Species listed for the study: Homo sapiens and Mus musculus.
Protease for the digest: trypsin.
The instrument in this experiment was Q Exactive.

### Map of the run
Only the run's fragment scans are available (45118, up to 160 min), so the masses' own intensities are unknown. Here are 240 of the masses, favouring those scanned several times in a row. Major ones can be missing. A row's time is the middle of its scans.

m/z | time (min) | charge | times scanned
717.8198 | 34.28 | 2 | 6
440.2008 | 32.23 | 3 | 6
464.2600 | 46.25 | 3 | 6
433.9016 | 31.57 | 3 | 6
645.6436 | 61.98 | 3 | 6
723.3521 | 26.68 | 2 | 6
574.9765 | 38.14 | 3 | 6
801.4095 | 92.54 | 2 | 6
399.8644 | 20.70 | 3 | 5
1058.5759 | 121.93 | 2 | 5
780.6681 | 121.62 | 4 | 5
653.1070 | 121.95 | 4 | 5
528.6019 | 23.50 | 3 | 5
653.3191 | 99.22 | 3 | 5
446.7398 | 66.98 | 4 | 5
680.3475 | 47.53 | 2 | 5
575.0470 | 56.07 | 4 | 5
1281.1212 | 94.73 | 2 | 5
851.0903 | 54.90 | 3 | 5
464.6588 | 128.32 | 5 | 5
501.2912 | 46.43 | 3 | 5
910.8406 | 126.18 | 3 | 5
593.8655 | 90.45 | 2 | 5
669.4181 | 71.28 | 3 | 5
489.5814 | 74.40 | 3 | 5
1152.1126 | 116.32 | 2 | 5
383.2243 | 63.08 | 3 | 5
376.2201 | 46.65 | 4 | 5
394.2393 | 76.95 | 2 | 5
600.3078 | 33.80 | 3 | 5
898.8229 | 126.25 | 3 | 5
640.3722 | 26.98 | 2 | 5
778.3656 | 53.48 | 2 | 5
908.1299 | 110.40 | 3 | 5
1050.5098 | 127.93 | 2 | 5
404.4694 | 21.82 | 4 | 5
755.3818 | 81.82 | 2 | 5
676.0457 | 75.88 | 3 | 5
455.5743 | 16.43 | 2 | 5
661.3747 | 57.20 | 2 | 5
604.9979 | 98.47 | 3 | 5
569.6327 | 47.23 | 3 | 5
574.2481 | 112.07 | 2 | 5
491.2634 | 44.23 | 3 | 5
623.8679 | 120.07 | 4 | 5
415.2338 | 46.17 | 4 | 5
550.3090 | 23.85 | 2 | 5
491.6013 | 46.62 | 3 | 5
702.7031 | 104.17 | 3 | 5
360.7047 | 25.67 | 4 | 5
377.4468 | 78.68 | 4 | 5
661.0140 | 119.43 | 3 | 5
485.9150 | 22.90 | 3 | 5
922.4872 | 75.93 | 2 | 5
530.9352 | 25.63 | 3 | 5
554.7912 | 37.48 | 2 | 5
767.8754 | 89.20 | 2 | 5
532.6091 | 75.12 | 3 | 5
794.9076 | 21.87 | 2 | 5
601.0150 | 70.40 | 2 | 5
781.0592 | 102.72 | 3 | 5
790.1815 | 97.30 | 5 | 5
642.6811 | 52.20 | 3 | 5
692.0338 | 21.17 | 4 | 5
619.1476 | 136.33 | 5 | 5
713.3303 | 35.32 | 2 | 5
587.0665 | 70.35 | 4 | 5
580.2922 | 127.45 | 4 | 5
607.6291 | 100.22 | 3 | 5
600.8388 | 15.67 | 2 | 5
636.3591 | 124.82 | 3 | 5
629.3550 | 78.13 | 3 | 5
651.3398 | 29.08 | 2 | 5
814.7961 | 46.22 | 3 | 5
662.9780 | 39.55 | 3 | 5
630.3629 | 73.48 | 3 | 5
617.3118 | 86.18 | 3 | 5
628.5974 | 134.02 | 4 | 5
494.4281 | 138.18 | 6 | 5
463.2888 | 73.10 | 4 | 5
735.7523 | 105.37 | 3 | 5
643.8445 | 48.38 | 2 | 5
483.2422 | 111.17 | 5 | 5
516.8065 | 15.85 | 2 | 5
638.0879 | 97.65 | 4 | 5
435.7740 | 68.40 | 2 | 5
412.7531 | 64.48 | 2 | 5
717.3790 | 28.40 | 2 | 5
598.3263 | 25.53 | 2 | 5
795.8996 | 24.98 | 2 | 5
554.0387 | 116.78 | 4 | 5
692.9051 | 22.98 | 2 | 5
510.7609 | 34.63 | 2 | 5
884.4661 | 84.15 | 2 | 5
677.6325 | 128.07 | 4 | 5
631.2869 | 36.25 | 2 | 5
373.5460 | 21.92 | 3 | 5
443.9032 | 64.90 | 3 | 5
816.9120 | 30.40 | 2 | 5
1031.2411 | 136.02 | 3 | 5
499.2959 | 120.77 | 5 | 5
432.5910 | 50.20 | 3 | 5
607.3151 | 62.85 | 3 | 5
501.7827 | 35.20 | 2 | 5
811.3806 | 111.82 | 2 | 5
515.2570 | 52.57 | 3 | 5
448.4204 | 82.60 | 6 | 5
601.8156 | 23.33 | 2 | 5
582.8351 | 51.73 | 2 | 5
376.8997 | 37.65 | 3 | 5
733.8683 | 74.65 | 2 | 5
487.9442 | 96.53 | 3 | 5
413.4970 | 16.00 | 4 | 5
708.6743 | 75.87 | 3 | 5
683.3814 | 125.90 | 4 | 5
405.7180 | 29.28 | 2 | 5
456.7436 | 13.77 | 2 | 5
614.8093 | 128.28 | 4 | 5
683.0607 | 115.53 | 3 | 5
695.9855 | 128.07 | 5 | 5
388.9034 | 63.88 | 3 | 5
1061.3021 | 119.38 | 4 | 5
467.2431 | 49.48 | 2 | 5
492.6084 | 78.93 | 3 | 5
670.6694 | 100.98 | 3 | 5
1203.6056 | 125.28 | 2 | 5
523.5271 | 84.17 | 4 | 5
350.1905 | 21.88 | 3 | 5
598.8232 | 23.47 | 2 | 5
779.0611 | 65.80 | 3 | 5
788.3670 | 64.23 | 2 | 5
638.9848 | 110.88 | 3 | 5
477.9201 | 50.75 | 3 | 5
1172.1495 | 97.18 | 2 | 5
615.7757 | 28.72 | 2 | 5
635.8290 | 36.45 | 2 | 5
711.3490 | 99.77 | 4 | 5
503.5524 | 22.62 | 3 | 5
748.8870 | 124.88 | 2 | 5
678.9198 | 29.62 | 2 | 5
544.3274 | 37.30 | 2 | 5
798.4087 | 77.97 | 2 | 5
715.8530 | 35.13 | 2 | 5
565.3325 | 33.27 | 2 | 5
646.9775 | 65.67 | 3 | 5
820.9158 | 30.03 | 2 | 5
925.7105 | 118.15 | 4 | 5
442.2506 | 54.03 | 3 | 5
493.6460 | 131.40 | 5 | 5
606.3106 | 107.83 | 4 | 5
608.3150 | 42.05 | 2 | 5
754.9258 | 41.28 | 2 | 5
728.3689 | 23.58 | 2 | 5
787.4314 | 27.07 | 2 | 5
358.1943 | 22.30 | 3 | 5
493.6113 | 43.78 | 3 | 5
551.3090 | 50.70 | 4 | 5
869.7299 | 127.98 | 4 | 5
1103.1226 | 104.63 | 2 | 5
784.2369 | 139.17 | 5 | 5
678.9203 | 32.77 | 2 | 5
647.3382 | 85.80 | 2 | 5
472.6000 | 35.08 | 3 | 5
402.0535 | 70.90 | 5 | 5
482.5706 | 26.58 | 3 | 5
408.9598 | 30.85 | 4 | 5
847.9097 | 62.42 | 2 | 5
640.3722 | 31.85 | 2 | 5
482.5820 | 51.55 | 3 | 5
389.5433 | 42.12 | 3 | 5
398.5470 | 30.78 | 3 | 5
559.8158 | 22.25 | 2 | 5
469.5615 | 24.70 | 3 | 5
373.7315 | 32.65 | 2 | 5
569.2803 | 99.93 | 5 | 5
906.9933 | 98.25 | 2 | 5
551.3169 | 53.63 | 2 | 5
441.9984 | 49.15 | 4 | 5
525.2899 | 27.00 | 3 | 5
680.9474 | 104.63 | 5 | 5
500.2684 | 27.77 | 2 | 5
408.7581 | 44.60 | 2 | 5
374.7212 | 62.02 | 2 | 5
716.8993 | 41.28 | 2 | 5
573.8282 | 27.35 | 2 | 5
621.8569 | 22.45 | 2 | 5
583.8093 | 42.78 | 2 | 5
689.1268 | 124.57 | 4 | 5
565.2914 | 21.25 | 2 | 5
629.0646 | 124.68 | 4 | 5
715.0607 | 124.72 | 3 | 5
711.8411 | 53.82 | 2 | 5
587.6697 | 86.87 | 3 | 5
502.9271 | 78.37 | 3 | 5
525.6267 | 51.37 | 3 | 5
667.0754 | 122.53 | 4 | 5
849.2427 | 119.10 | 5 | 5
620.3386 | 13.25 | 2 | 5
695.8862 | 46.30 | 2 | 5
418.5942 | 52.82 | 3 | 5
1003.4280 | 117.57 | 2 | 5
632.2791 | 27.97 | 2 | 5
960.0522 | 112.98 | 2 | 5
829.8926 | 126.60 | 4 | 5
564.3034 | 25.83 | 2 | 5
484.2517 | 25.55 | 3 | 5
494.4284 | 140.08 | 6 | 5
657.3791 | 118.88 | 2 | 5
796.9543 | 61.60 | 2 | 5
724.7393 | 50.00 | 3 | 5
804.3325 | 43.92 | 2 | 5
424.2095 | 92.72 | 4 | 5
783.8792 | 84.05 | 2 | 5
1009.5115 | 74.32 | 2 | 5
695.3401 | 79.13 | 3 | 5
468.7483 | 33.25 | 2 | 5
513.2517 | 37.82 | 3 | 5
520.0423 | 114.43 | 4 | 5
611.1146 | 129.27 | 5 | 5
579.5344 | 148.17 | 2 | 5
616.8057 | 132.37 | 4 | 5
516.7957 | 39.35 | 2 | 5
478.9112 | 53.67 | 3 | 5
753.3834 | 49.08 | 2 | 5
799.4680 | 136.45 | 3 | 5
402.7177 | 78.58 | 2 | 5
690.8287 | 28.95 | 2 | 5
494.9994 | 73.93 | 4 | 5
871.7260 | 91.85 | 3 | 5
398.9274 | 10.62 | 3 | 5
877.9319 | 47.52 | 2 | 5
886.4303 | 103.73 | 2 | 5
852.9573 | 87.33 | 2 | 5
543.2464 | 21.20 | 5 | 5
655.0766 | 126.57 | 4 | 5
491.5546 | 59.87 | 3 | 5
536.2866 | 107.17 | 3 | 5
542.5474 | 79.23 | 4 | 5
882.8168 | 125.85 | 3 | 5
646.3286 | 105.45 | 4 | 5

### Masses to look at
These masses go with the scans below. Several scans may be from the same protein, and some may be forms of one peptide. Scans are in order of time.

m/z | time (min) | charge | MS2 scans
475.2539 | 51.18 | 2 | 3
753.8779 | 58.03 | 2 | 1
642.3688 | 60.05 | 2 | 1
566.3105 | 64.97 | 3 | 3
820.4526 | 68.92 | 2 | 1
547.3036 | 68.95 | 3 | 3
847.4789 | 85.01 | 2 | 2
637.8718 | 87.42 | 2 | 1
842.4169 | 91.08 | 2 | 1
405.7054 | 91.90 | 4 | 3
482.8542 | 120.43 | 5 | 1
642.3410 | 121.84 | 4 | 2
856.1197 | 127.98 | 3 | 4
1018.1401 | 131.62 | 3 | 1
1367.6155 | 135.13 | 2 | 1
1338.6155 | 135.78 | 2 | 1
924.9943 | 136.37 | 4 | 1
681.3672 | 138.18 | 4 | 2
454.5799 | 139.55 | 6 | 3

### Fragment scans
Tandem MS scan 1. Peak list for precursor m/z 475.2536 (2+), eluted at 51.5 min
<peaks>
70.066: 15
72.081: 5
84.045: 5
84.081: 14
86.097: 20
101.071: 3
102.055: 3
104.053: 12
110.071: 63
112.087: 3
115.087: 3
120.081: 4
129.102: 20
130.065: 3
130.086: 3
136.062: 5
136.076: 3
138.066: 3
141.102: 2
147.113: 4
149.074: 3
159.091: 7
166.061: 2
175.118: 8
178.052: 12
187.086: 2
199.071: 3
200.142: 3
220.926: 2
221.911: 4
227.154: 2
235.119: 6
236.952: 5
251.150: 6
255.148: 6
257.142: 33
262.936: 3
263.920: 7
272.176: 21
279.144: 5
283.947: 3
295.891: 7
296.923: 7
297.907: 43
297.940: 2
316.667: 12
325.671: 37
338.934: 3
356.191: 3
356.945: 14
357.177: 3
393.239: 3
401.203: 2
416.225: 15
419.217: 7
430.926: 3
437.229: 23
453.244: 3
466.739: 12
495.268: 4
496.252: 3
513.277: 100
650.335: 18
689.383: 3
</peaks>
Best match: WIHPPSGR - very high
From: Adenylate kinase 4, mitochondrial (AK4, P27144)
Peak assignments:
- y1, 175.118
- y4, 416.225
- y5, 513.277
- y5^2, 257.142
- y6, 650.335
- y6^2, 325.671
- b3, 437.229
- y5-H2O, 495.268
- y5-NH3, 496.252
- y6-H2O^2, 316.667
- b3-H2O, 419.217
- a2, 272.176
- precursor-NH3^2, 466.739
- int. HP, 235.119
- int. IH, 251.150
- Imm-P, 70.066
- Imm-L/I, 86.097
- Imm-H, 110.071
- Imm-R-NH3, 112.087
- Imm-W, 159.091

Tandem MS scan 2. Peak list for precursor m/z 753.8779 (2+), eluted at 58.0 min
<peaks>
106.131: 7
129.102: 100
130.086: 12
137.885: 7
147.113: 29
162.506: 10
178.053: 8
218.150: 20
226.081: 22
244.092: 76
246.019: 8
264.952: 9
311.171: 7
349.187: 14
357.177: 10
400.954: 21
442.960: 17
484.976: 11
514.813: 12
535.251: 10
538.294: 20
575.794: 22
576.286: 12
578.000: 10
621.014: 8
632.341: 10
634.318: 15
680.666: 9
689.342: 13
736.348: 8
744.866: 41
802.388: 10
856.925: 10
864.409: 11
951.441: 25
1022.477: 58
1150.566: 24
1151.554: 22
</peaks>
Best match: ENIKASTEVGEMAK - very high
From: Adenylate kinase 4, mitochondrial (AK4, P27144)
Peak assignments:
- y1, 147.113
- y2, 218.150
- y3, 349.187
- y5, 535.251
- y6, 634.318
- y8, 864.409
- y9, 951.441
- y10, 1022.477
- y11, 1150.566
- y11^2, 575.794
- y12^2, 632.341
- b2, 244.092
- b3, 357.177
- y1-H2O, 129.102
- y1-NH3, 130.086
- b2-H2O, 226.081
- b5-H2O, 538.294
- precursor-H2O^2, 744.866

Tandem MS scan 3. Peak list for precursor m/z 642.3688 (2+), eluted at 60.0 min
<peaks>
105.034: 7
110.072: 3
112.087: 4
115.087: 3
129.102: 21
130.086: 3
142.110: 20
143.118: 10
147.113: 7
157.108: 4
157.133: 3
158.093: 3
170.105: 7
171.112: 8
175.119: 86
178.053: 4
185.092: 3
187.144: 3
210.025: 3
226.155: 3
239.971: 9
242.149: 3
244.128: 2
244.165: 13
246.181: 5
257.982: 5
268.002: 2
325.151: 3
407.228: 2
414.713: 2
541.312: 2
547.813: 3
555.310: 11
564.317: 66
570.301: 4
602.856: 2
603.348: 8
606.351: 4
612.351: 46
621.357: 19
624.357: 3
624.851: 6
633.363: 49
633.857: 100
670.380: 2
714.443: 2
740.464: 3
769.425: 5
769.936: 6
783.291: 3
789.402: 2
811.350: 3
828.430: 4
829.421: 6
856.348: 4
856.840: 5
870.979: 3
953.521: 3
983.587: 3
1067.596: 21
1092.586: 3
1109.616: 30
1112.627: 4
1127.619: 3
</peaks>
Best match: (ac)-AASAARGAAALRR - high
From: SRA stem-loop-interacting RNA-binding protein, mitochondrial (SLIRP, Q9GZT3)
Peak assignments:
- y1, 175.119
- y7, 714.443
- b2, 185.092
- b6, 570.301
- b11, 953.521
- b12, 1109.616
- b12^2, 555.310
- y1-H2O, 157.108
- y1-NH3, 158.093
- y11-H2O^2, 541.312
- b4-H2O, 325.151
- b12-NH3, 1092.586
- a3, 244.128
- precursor-H2O^2, 633.363
- precursor-NH3^2, 633.857
- Imm-R-NH3, 112.087

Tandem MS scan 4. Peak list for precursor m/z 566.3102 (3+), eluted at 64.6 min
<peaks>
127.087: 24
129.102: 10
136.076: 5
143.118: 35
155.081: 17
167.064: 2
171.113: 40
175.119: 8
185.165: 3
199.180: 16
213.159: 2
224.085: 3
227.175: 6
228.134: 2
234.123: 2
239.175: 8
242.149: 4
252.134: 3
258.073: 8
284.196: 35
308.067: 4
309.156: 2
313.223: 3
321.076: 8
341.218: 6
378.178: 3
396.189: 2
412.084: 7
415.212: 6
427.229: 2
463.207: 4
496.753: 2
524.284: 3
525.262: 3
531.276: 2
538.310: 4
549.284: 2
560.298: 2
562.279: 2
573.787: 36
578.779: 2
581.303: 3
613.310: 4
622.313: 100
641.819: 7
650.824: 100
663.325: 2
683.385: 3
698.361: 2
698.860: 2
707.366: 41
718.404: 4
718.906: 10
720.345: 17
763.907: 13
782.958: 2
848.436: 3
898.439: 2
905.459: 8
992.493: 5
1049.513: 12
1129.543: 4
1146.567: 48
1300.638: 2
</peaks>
Best match: AVILGPPGSGKGTVC(cam)QR - very high
From: Adenylate kinase 4, mitochondrial (AK4, P27144)
Peak assignments:
- y1, 175.119
- y3, 463.207
- y4, 562.279
- y5, 663.325
- y6, 720.345
- y7, 848.436
- y8, 905.459
- y9, 992.493
- y9^2, 496.753
- y10, 1049.513
- y10^2, 525.262
- y11, 1146.567
- y11^2, 573.787
- y12^2, 622.313
- y13, 1300.638
- y13^2, 650.824
- y14^2, 707.366
- y15^2, 763.907
- b2, 171.113
- b3, 284.196
- y11-NH3, 1129.543
- y12-H2O^2, 613.310
- y13-H2O^2, 641.819
- y14-H2O^2, 698.361
- a2, 143.118
- int. GP-CO, 127.087
- int. GP, 155.081
- int. VI-CO, 185.165
- int. IL-CO, 199.180
- int. VI, 213.159
- int. IL, 227.175
- int. GPP, 252.134
- int. GPPG, 309.156
- int. PPGSG, 396.189
- int. PGSGK, 427.229
- int. PPGSGK, 524.284
- y14-H2O^2+i, 698.860

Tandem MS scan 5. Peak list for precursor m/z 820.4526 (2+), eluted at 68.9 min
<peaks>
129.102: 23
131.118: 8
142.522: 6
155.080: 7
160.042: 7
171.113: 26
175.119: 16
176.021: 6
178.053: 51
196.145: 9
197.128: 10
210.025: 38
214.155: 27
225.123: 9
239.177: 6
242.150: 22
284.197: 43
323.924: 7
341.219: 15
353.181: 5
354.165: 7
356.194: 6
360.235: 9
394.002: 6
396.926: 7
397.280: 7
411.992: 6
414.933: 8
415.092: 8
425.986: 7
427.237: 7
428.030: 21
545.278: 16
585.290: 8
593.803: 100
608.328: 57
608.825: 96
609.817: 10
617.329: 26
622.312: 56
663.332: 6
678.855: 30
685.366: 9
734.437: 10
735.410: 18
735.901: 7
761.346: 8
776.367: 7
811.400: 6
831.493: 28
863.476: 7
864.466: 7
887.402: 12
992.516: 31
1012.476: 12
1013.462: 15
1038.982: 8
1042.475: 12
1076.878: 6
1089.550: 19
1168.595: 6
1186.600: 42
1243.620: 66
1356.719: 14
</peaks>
Relative to scan 4, this peptide measures about 57.02 Da lighter. Shared peaks include that scan's b2, b3 and y1. Moved by the same mass, divided by the ion's charge: scan 4's y6 to 663.332, y11 to 1089.550, y11^2 to 545.278, y12^2 to 593.803, y13 to 1243.620.
Best match: AVILGPPGSGKGTVCQR - high
From: Adenylate kinase 4, mitochondrial (AK4, P27144)
Peak assignments:
- y1, 175.119
- y6, 663.332
- y11, 1089.550
- y11^2, 545.278
- y12, 1186.600
- y12^2, 593.803
- y13, 1243.620
- y13^2, 622.312
- y14, 1356.719
- y14^2, 678.855
- b2, 171.113
- b3, 284.197
- b4, 397.280
- y12-H2O, 1168.595
- y12-NH3^2, 585.290

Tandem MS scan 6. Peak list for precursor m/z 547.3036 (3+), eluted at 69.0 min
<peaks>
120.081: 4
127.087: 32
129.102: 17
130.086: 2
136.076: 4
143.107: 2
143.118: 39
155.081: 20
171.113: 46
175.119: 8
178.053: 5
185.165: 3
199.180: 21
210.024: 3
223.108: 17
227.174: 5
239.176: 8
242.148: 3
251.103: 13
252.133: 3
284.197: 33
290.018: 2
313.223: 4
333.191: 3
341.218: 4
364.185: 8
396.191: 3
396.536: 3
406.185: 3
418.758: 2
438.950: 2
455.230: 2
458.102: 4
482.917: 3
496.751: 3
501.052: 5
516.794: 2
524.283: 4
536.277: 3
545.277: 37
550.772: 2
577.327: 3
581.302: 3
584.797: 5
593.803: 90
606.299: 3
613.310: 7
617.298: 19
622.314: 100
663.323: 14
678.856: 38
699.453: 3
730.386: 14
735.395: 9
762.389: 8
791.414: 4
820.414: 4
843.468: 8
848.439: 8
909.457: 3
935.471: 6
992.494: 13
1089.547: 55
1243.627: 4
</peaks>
Same neutral mass as scan 5, at another charge and at about the same time. Shared peaks include that scan's y1, y6, y11, y11^2, y12^2, y13, y13^2 and y14^2.
Best match: AVILGPPGSGKGTVCQR - very high
From: Adenylate kinase 4, mitochondrial (AK4, P27144)
Peak assignments:
- y1, 175.119
- y3, 406.185
- y5, 606.299
- y6, 663.323
- y7, 791.414
- y8, 848.439
- y9, 935.471
- y10, 992.494
- y10^2, 496.751
- y11, 1089.547
- y11^2, 545.277
- y12^2, 593.803
- y13, 1243.627
- y13^2, 622.314
- y14^2, 678.856
- y15^2, 735.395
- b2, 171.113
- b3, 284.197
- y12-H2O^2, 584.797
- y13-H2O^2, 613.310
- a2, 143.118
- int. GP-CO, 127.087
- int. GP, 155.081
- int. IL-CO, 199.180
- int. IL, 227.174
- int. GPP, 252.133
- int. PPGSG, 396.191
- int. PPGSGK, 524.283

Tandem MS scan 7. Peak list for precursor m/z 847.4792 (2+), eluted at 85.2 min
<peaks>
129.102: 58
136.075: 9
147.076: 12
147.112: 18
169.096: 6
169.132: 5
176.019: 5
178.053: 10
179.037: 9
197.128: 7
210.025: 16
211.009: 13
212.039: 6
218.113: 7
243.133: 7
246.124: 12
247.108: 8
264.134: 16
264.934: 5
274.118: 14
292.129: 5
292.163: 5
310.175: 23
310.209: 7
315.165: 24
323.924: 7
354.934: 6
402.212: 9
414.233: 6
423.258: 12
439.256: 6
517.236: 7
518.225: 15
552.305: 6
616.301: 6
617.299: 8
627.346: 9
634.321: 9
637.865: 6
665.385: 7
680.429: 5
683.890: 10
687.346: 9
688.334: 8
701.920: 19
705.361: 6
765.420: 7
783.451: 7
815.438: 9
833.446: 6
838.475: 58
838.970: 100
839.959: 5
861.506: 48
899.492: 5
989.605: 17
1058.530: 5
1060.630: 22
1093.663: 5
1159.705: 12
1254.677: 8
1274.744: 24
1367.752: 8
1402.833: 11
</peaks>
Best match: QYKDVAKPVIELYK - very high
From: Adenylate kinase 4, mitochondrial (AK4, P27144)
Peak assignments:
- y1, 147.112
- y2, 310.175
- y3, 423.258
- y4, 552.305
- y5, 665.385
- y7, 861.506
- y8, 989.605
- y9, 1060.630
- y10, 1159.705
- y11, 1274.744
- y11^2, 637.865
- y12, 1402.833
- y12^2, 701.920
- y13^2, 783.451
- b2, 292.129
- b5, 634.321
- b6, 705.361
- b7, 833.446
- y1-H2O, 129.102
- y2-H2O, 292.163
- b2-H2O, 274.118
- b3-H2O, 402.212
- b4-H2O, 517.236
- b4-NH3, 518.225
- b5-H2O, 616.301
- b5-NH3, 617.299
- b6-H2O, 687.346
- b6-NH3, 688.334
- b7-H2O, 815.438
- b11-NH3, 1254.677
- b11-H2O^2, 627.346
- b12-NH3, 1367.752
- b12-H2O^2, 683.890
- b13-H2O^2, 765.420
- a2, 264.134
- precursor-H2O^2, 838.475
- precursor-NH3^2, 838.970
- int. PV-CO, 169.132
- int. PV, 197.128
- int. IE, 243.133
- int. KDVA, 414.233
- int. PVIE, 439.256
- Imm-Y, 136.075

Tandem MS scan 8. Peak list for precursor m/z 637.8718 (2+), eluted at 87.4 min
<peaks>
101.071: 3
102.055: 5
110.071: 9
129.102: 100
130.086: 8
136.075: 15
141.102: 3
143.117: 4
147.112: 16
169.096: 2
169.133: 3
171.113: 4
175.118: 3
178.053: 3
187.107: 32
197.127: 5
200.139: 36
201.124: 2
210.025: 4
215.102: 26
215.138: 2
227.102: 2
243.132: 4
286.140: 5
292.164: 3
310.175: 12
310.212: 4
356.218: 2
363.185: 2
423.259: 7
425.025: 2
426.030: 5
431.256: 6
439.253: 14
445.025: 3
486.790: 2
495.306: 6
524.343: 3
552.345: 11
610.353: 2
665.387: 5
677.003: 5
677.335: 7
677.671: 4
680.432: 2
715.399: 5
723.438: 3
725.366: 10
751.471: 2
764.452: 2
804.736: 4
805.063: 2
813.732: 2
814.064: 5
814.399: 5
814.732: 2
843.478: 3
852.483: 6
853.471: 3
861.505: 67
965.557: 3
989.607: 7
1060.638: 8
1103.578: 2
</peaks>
Against scan 7, the neutral mass is about 419.21 Da lighter. The peaks in common include scan 7's y1, y2, y3, y5, y7, y8 and y9. Shifted by that mass: that scan's b5 to 215.102 (b2 here), b6 to 286.140 (b3 here).
Best match: DVAKPVIELYK - very high
From: Adenylate kinase 4, mitochondrial (AK4, P27144)
Peak assignments:
- y1, 147.112
- y2, 310.175
- y3, 423.259
- y5, 665.387
- y6, 764.452
- y7, 861.505
- y7^2, 431.256
- y8, 989.607
- y8^2, 495.306
- y9, 1060.638
- b2, 215.102
- b3, 286.140
- b6, 610.353
- b7, 723.438
- b8, 852.483
- b9, 965.557
- y1-H2O, 129.102
- y1-NH3, 130.086
- y2-H2O, 292.164
- y8-NH3^2, 486.790
- a2, 187.107
- int. VA-CO, 143.117
- int. PV-CO, 169.133
- int. VA, 171.113
- int. PV, 197.127
- int. AK, 200.139
- int. IE-CO, 215.138
- int. IE, 243.132
- int. PVI, 310.212
- int. IEL, 356.218
- int. PVIE, 439.253
- int. PVIELY, 715.399
- Imm-E, 102.055
- Imm-Y, 136.075

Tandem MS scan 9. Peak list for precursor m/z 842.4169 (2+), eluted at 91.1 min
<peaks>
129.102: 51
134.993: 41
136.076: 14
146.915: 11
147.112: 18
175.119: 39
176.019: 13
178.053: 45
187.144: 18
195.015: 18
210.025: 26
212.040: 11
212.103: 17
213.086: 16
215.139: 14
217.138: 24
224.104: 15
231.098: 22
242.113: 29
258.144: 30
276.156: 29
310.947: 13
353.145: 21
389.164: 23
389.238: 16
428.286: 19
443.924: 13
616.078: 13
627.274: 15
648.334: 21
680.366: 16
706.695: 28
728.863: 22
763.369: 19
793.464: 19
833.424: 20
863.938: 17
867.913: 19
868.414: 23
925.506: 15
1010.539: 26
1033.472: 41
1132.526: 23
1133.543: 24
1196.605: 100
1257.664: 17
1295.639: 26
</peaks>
Best match: ASTEVGEMAKQYIEK - very high
From: Adenylate kinase 4, mitochondrial (AK4, P27144)
Peak assignments:
- y1, 147.112
- y2, 276.156
- y3, 389.238
- y5, 680.366
- y8, 1010.539
- y10, 1196.605
- y11^2, 648.334
- y13^2, 763.369
- b4, 389.164
- b11, 1132.526
- y1-H2O, 129.102
- y2-H2O, 258.144
- b3-H2O, 242.113
- precursor-H2O^2, 833.424
- Imm-Y, 136.076

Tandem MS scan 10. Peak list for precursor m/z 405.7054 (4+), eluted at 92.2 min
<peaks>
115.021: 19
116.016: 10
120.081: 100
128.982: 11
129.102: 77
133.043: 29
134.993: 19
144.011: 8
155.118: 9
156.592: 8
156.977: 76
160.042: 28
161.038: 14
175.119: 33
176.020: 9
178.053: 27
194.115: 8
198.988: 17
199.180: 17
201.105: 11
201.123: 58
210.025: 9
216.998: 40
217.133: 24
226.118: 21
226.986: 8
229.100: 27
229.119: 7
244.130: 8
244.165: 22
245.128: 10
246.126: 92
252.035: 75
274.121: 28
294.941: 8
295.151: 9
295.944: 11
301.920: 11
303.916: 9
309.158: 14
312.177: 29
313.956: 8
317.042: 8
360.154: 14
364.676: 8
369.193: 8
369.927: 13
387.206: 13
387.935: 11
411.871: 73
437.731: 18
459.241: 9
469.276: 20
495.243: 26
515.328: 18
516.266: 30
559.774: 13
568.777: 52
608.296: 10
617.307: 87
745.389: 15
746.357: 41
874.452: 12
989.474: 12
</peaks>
Best match: C(cam)ILPFDKETGFHR - very high
From: SRA stem-loop-interacting RNA-binding protein, mitochondrial (SLIRP, Q9GZT3)
Peak assignments:
- y1, 175.119
- y2, 312.177
- y2^2, 156.592
- y3, 459.241
- y4, 516.266
- y5, 617.307
- y5^2, 309.158
- y8, 989.474
- y8^2, 495.243
- y9^2, 568.777
- y10^3, 411.871
- b2, 274.121
- b3, 387.206
- b6, 746.357
- b7, 874.452
- b7^2, 437.731
- y2-NH3, 295.151
- y6-H2O^2, 364.676
- y9-H2O^2, 559.774
- y10-H2O^2, 608.296
- b3-H2O, 369.193
- a1, 133.043
- a2, 246.126
- int. PF-CO, 217.133
- int. DK, 244.130
- int. PF, 245.128
- int. PFD, 360.154
- Imm-F, 120.081

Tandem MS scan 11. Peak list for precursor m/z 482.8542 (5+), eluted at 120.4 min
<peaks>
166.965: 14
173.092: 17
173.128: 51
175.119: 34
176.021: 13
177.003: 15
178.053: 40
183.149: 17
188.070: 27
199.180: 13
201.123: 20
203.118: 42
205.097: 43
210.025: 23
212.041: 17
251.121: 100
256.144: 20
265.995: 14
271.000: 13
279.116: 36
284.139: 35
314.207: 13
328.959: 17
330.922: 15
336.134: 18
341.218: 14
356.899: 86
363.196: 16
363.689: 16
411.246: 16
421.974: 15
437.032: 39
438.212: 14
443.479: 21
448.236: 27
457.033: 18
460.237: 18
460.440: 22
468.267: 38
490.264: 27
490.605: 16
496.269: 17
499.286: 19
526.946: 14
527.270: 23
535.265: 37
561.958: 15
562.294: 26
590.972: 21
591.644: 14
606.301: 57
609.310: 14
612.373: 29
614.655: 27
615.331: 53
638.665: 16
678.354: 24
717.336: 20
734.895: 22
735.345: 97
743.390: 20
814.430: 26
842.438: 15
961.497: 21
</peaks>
Best match: IPWTAASSQLKEHFAQFGHVR - very high
From: SRA stem-loop-interacting RNA-binding protein, mitochondrial (SLIRP, Q9GZT3)
Peak assignments:
- y1, 175.119
- y3, 411.246
- y4, 468.267
- y5, 615.331
- y6, 743.390
- y7, 814.430
- y8, 961.497
- y11^2, 678.354
- y12^2, 734.895
- y12^3, 490.264
- y14^2, 842.438
- y14^3, 561.958
- y15^3, 590.972
- y16^3, 614.655
- y20^5, 460.237
- y6-NH3^2, 363.689
- a2, 183.149
- int. QLKE, 499.286
- y20^5+i, 460.440
- y14^3+i, 562.294
Further peaks fit a co-eluting peptide: SLLINAVEASC(cam)IR/3 at m/z 482.60, with b2 201.123, b3 314.207, y3 448.236, y4 535.265, y5 606.301, b6 612.373, y6 735.345

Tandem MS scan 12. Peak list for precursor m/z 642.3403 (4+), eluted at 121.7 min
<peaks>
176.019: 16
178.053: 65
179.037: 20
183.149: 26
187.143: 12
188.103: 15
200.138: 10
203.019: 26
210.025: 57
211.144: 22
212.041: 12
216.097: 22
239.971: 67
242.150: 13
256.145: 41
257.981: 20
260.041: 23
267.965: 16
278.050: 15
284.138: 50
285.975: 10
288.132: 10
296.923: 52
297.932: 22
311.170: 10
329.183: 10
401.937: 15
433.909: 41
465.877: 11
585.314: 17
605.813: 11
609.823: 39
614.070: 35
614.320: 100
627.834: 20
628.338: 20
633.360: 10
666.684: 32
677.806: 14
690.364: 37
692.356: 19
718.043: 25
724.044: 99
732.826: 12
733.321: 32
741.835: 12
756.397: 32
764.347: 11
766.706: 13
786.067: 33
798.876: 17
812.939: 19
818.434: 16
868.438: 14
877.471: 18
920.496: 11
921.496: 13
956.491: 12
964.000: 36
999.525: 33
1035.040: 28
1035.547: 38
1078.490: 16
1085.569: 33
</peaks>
Relative to scan 11, the neutral mass is about 156.10 Da heavier. Moved by the same mass, divided by the ion's charge: scan 11's y11^2 to 756.397 (y12^2 here), y12^2 to 812.939 (y13^2 here), y14^2 to 920.496 (y15^2 here), y16^3 to 666.684 (y17^3 here).
Best match: IPWTAASSQLKEHFAQFGHVRR - very high
From: SRA stem-loop-interacting RNA-binding protein, mitochondrial (SLIRP, Q9GZT3)
Peak assignments:
- y10^2, 627.834
- y11^2, 692.356
- y12^2, 756.397
- y13^2, 812.939
- y15^2, 920.496
- y16^2, 964.000
- y17^2, 999.525
- y17^3, 666.684
- y18^2, 1035.040
- y18^3, 690.364
- y19^2, 1085.569
- y19^3, 724.044
- y20^3, 786.067
- y21^3, 818.434
- y21^4, 614.070
- b2, 211.144
- a2, 183.149
- int. SQL-H2O, 311.170
- int. SQL, 329.183
- y21^4+i, 614.320
- y10^2+i, 628.338
- y18^2+i, 1035.547

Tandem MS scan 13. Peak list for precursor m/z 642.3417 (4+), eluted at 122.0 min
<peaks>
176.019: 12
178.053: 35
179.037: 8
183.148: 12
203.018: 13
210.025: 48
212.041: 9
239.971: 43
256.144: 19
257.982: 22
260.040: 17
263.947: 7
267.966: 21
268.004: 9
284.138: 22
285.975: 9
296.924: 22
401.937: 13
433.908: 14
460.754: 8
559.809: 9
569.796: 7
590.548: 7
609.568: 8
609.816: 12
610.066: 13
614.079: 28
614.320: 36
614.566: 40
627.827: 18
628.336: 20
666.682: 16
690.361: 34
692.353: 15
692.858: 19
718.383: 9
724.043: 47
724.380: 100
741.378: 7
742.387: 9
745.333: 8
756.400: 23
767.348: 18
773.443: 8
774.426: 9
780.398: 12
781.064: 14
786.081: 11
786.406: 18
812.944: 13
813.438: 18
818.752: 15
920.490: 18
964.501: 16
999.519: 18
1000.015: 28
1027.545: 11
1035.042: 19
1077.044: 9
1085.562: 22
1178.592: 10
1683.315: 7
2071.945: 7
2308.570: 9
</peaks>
Same precursor as scan 12 and at about the same time. Shared peaks include scan 12's y15^2, y17^2, y17^3, y18^2, y18^3, y19^2, y19^3 and y20^3.
Best match: IPWTAASSQLKEHFAQFGHVRR - high
From: SRA stem-loop-interacting RNA-binding protein, mitochondrial (SLIRP, Q9GZT3)
Peak assignments:
- y10^2, 627.827
- y11^2, 692.353
- y12^2, 756.400
- y13^2, 812.944
- y15^2, 920.490
- y17^2, 999.519
- y17^3, 666.682
- y18^2, 1035.042
- y18^3, 690.361
- y19^2, 1085.562
- y19^3, 724.043
- y20^2, 1178.592
- y20^3, 786.081
- y19-NH3^2, 1077.044
- a2, 183.148
- y11^2+i, 692.858
- y19^3+i, 724.380
- y17^2+i, 1000.015

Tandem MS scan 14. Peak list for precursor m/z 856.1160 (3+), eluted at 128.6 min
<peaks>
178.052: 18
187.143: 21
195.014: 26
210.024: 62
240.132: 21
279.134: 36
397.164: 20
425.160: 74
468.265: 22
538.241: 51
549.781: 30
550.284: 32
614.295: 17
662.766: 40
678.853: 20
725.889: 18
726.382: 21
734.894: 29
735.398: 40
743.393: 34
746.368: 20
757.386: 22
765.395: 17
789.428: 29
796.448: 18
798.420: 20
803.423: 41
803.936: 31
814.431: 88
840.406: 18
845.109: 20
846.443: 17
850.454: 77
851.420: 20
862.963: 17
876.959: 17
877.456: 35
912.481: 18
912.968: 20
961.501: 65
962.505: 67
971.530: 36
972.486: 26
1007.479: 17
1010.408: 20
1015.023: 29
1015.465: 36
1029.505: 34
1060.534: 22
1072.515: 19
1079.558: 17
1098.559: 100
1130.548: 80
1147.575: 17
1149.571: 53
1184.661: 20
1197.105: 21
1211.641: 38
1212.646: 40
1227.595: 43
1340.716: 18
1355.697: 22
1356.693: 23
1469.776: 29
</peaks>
Against scan 11, the neutral mass is about 156.09 Da heavier. Shared peaks include scan 11's y4, y6, y7 and y8.
Best match: RIPWTAASSQLKEHFAQFGHVR - high
From: SRA stem-loop-interacting RNA-binding protein, mitochondrial (SLIRP, Q9GZT3)
Peak assignments:
- y4, 468.265
- y6, 743.393
- y7, 814.431
- y8, 961.501
- y10, 1227.595
- y10^2, 614.295
- y11, 1355.697
- b7, 796.448
- b10, 1098.559
- b10^2, 549.781
- b11, 1211.641
- b13^2, 734.894
- b14^2, 803.423
- b15^2, 876.959
- b16^2, 912.481
- y6-NH3, 726.382
- y15-NH3^2, 877.456
- y16-NH3^2, 912.968
- y21-NH3^2, 1197.105
- b13-H2O^2, 725.889
- precursor-NH3^3, 850.454
- b10^2+i, 550.284
- b13^2+i, 735.398
- y8+i, 962.505
- b11+i, 1212.646
- y11+i, 1356.693

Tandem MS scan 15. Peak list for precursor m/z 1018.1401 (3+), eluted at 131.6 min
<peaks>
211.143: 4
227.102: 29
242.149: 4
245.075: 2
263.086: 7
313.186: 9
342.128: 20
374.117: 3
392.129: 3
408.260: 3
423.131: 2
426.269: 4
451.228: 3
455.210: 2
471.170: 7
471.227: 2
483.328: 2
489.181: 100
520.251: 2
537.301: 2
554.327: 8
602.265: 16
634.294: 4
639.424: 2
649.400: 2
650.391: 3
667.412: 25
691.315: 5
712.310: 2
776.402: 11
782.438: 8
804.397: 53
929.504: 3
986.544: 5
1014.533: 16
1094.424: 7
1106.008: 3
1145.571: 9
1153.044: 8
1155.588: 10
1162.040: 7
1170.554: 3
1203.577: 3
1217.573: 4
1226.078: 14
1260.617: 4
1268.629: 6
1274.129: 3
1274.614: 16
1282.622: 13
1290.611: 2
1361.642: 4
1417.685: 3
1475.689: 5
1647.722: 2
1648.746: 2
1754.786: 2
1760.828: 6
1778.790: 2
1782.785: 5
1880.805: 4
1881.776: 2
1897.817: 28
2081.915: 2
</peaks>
Best match: YREANGLPIMESNC(cam)FDPSKIQLPEDE - very high
From: NADH dehydrogenase [ubiquinone] 1 beta subcomplex subunit 11, mitochondrial (NDUFB11, Q9NX14)
Peak assignments:
- y2, 263.086
- y3, 392.129
- y4, 489.181
- y5, 602.265
- y10, 1155.588
- y12, 1417.685
- y15, 1778.790
- b4, 520.251
- b5, 634.294
- b6, 691.315
- b7, 804.397
- b8^2, 451.228
- b9, 1014.533
- b10, 1145.571
- b11, 1274.614
- b12, 1361.642
- b13, 1475.689
- b15, 1782.785
- b16, 1897.817
- b18, 2081.915
- b20^2, 1162.040
- b21^2, 1226.078
- b22^2, 1282.622
- y2-H2O, 245.075
- y3-H2O, 374.117
- y4-H2O, 471.170
- y6-H2O, 712.310
- b16-NH3, 1880.805
- b20-H2O^2, 1153.044
- a7, 776.402
- a9, 986.544
- a15, 1754.786
- int. LP, 211.143
- int. PE, 227.102
- int. IQ, 242.149
- int. PSK, 313.186
- int. PED, 342.128
- int. C(cam)FD, 423.131
- int. PSKI, 426.269
- int. LPED, 455.210
- int. REAN, 471.227
- int. KIQL, 483.328
- int. PSKIQ, 554.327
- int. PSKIQL, 667.412

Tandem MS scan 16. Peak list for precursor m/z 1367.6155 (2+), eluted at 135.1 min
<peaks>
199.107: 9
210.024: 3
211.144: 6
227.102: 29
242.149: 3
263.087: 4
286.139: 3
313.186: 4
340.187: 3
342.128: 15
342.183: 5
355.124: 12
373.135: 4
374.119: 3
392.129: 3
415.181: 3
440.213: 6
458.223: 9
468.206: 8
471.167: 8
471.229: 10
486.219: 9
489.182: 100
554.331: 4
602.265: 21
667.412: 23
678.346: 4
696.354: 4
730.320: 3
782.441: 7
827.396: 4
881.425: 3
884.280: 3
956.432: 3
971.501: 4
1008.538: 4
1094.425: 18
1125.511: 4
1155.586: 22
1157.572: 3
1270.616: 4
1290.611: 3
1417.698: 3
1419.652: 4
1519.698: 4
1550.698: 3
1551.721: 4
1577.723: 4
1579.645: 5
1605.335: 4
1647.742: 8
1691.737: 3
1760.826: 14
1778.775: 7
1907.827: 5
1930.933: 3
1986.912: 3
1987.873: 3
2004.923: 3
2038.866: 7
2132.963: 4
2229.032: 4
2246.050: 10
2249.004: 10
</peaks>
Against scan 15, this peptide measures about 318.18 Da lighter. Shared peaks include scan 15's y2, y3, y4, y5, y10 and y15. Moved by the same mass: scan 15's b6 to 373.135 (b4 here), b7 to 486.219 (b5 here), b9 to 696.354 (b7 here), b10 to 827.396 (b8 here), b11 to 956.432 (b9 here).
Best match: EAN(deam)GLPIMESNC(cam)FDPSKIQLPEDE - high
From: NADH dehydrogenase [ubiquinone] 1 beta subcomplex subunit 11, mitochondrial (NDUFB11, Q9NX14)
Peak assignments:
- y2, 263.087
- y3, 392.129
- y4, 489.182
- y5, 602.265
- y6, 730.320
- y8, 971.501
- y10, 1155.586
- y11, 1270.616
- y13, 1577.723
- y14, 1691.737
- y15, 1778.775
- y16, 1907.827
- y17, 2038.866
- y19, 2249.004
- b4, 373.135
- b5, 486.219
- b7, 696.354
- b8, 827.396
- b9, 956.432
- b14, 1579.645
- b19, 2132.963
- b20, 2246.050
- y3-H2O, 374.119
- y4-H2O, 471.167
- b4-H2O, 355.124
- b5-H2O, 468.206
- b7-H2O, 678.346
- b18-NH3, 1987.873
- b20-NH3, 2229.032
- a5, 458.223
- int. PE-CO, 199.107
- int. LP, 211.144
- int. PE, 227.102
- int. IQ, 242.149
- int. N(deam)GL, 286.139
- int. PSK, 313.186
- int. LPE, 340.187
- int. PED, 342.128
- int. PIM, 342.183
- int. PIME, 471.229
- int. PSKIQ, 554.331
- int. PSKIQL, 667.412

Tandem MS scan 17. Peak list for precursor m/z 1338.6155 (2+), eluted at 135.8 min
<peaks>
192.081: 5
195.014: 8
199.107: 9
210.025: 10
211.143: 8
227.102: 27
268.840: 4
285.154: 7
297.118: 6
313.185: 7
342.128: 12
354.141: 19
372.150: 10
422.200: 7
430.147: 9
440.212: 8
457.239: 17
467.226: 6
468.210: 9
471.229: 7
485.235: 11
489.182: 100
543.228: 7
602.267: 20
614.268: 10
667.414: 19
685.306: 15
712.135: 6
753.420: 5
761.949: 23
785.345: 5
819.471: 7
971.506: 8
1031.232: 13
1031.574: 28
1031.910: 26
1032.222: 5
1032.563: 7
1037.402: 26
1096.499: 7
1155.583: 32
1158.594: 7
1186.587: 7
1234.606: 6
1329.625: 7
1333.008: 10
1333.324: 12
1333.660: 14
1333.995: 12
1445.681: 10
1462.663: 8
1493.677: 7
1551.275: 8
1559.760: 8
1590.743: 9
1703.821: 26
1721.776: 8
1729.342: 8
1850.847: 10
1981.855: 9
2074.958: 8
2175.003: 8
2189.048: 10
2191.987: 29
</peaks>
Relative to scan 16, the neutral mass is about 58.00 Da lighter. Shared peaks include scan 16's y4, y5, y8 and y10. Shifted by that mass: scan 16's b19 to 2074.958.
Best match: EANGLPIMESNCFDPSKIQLPEDE - high
From: NADH dehydrogenase [ubiquinone] 1 beta subcomplex subunit 11, mitochondrial (NDUFB11, Q9NX14)
Peak assignments:
- y4, 489.182
- y5, 602.267
- y8, 971.506
- y10, 1155.583
- y15, 1721.776
- y17, 1981.855
- y19, 2191.987
- y19^2, 1096.499
- b4, 372.150
- b5, 485.235
- b19, 2074.958
- b3-H2O, 297.118
- b4-H2O, 354.141
- b5-H2O, 467.226
- b5-NH3, 468.210
- a5, 457.239
- int. NGL, 285.154
- int. PSK, 313.185
- int. PED, 342.128
- int. PIME, 471.229
- int. PSKIQL, 667.414

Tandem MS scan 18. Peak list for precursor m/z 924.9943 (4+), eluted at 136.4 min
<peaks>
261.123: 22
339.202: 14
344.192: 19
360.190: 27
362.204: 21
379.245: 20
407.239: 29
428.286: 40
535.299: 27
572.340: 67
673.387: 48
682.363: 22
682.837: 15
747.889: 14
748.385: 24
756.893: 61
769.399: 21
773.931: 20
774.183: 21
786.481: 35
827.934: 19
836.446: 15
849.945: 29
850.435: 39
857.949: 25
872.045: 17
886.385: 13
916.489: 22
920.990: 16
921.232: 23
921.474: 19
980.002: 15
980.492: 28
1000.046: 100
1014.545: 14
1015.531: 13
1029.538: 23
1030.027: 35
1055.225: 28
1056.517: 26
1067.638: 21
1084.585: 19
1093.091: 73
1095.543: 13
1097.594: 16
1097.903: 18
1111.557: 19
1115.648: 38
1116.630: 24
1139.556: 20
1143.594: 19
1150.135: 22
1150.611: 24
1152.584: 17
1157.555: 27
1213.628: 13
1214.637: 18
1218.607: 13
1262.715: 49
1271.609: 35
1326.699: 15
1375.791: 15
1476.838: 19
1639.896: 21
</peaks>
Best match: GVLHQFSGTETNKIWPYVYTLFSNKITPIQSK - very high
From: Adenylate kinase 4, mitochondrial (AK4, P27144)
Peak assignments:
- y3, 362.204
- y5, 572.340
- y6, 673.387
- y7, 786.481
- y10, 1115.648
- y11, 1262.715
- y12, 1375.791
- y13, 1476.838
- y14, 1639.896
- y17^2, 1000.046
- y18^2, 1093.091
- y28^3, 1097.594
- b4, 407.239
- b5, 535.299
- b6, 682.363
- b7, 769.399
- b10, 1056.517
- b11, 1157.555
- b12, 1271.609
- b14^2, 756.893
- b15^2, 849.945
- b17^2, 980.002
- b18^2, 1029.538
- y3-H2O, 344.192
- y18-NH3^2, 1084.585
- b11-H2O, 1139.556
- b14-H2O^2, 747.889
- b14-NH3^2, 748.385
- b20-H2O^2, 1152.584
- a4, 379.245
- int. PY, 261.123
- int. PIQ, 339.202
- int. PYV, 360.190

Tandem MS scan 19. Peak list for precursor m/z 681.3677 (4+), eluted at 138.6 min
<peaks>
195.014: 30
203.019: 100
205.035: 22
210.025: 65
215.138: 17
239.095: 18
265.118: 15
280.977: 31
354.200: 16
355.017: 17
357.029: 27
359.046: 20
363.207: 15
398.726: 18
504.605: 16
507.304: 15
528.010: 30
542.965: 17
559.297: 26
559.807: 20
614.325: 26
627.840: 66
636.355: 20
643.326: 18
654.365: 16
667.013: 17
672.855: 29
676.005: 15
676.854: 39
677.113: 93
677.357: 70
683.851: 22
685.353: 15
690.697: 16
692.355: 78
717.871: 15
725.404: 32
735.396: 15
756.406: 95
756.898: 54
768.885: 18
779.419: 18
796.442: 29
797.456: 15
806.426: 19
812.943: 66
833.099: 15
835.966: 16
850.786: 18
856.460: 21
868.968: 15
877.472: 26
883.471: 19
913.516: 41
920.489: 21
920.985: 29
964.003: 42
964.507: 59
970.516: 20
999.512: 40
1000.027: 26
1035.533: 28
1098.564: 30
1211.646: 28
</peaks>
Compared with scan 13, the neutral mass is about 156.10 Da heavier. Recurring here: that scan's y10^2, y11^2, y12^2, y13^2, y15^2 and y17^2.
Best match: RIPWTAASSQLKEHFAQFGHVRR - high
From: SRA stem-loop-interacting RNA-binding protein, mitochondrial (SLIRP, Q9GZT3)
Peak assignments:
- y9^2, 559.297
- y10^2, 627.840
- y11^2, 692.355
- y12^2, 756.406
- y12^3, 504.605
- y13^2, 812.943
- y15^2, 920.489
- y16^2, 964.003
- y17^2, 999.512
- b5, 654.365
- b6, 725.404
- b6^2, 363.207
- b7, 796.442
- b7^2, 398.726
- b8, 883.471
- b9, 970.516
- b10, 1098.564
- b11, 1211.646
- y11-NH3^2, 683.851
- b5-H2O, 636.355
- b6-H2O^2, 354.200
- b7-NH3, 779.419
- precursor-H2O^4, 676.854
- precursor-NH3^4, 677.113
- y15^2+i, 920.985
- y16^2+i, 964.507

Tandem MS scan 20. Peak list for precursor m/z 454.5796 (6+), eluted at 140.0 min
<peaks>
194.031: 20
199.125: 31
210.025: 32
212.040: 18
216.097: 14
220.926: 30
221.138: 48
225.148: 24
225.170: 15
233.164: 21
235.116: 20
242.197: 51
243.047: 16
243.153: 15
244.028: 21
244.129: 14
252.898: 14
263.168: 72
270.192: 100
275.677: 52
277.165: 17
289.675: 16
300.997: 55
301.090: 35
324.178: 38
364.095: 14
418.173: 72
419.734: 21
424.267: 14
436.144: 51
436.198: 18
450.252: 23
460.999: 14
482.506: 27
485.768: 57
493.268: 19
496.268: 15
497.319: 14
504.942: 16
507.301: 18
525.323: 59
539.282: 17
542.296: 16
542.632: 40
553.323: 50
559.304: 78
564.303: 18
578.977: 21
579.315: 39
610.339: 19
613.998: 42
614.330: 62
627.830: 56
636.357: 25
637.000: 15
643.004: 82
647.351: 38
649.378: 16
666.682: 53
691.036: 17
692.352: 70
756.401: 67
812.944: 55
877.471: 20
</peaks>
Same neutral mass as scan 19, in a different charge state. Recurring here: that scan's y9^2, y10^2, y11^2, y12^2 and y13^2.
Best match: RIPWTAASSQLKEHFAQFGHVRR - very high
From: SRA stem-loop-interacting RNA-binding protein, mitochondrial (SLIRP, Q9GZT3)
Peak assignments:
- y7^2, 450.252
- y8^3, 324.178
- y9^2, 559.304
- y10^2, 627.830
- y11^2, 692.352
- y12^2, 756.401
- y13^2, 812.944
- y13^3, 542.296
- y15^3, 613.998
- y16^3, 643.004
- y17^3, 666.682
- b2, 270.192
- b4, 553.323
- b4^2, 277.165
- b5-H2O, 636.357
- a2, 242.197
- int. SQ, 216.097
- int. TAA, 244.129
- y15^3+i, 614.330

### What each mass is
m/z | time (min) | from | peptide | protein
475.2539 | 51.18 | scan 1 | WIHPPSGR | AK4
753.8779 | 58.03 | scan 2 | ENIKASTEVGEMAK | AK4
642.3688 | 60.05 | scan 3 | (ac)-AASAARGAAALRR | SLIRP
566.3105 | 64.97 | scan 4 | AVILGPPGSGKGTVC(cam)QR | AK4
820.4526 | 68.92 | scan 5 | AVILGPPGSGKGTVCQR | AK4
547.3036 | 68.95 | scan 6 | AVILGPPGSGKGTVCQR | AK4
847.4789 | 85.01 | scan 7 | QYKDVAKPVIELYK | AK4
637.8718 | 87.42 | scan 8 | DVAKPVIELYK | AK4
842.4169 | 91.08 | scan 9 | ASTEVGEMAKQYIEK | AK4
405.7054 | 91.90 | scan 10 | C(cam)ILPFDKETGFHR | SLIRP
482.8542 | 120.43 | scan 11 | IPWTAASSQLKEHFAQFGHVR | SLIRP
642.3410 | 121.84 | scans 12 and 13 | IPWTAASSQLKEHFAQFGHVRR | SLIRP
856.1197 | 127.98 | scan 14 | RIPWTAASSQLKEHFAQFGHVR | SLIRP
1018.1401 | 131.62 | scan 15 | YREANGLPIMESNC(cam)FDPSKIQLPEDE | NDUFB11
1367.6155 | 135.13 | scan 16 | EAN(deam)GLPIMESNC(cam)FDPSKIQLPEDE | NDUFB11
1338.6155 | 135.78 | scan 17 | EANGLPIMESNCFDPSKIQLPEDE | NDUFB11
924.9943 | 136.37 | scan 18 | GVLHQFSGTETNKIWPYVYTLFSNKITPIQSK | AK4
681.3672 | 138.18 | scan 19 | RIPWTAASSQLKEHFAQFGHVRR | SLIRP
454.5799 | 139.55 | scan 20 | RIPWTAASSQLKEHFAQFGHVRR | SLIRP

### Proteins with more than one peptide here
- Scans 1, 2, 4, 5, 6, 7, 8, 9 and 18: 7 peptides of Adenylate kinase 4, mitochondrial (AK4, P27144). These scans cover residues 8-24, 42-60, 127-134, 173-186 and 189-220 of its 223 residues.
- Scans 3, 10, 11, 12, 13, 14, 19 and 20: 6 peptides of SRA stem-loop-interacting RNA-binding protein, mitochondrial (SLIRP, Q9GZT3). These scans cover residues 2-14 and 25-60 of its 109 residues.
- Scans 15, 16 and 17: 2 peptides of NADH dehydrogenase [ubiquinone] 1 beta subcomplex subunit 11, mitochondrial (NDUFB11, Q9NX14). These scans cover residues 128-153 of its 153 residues.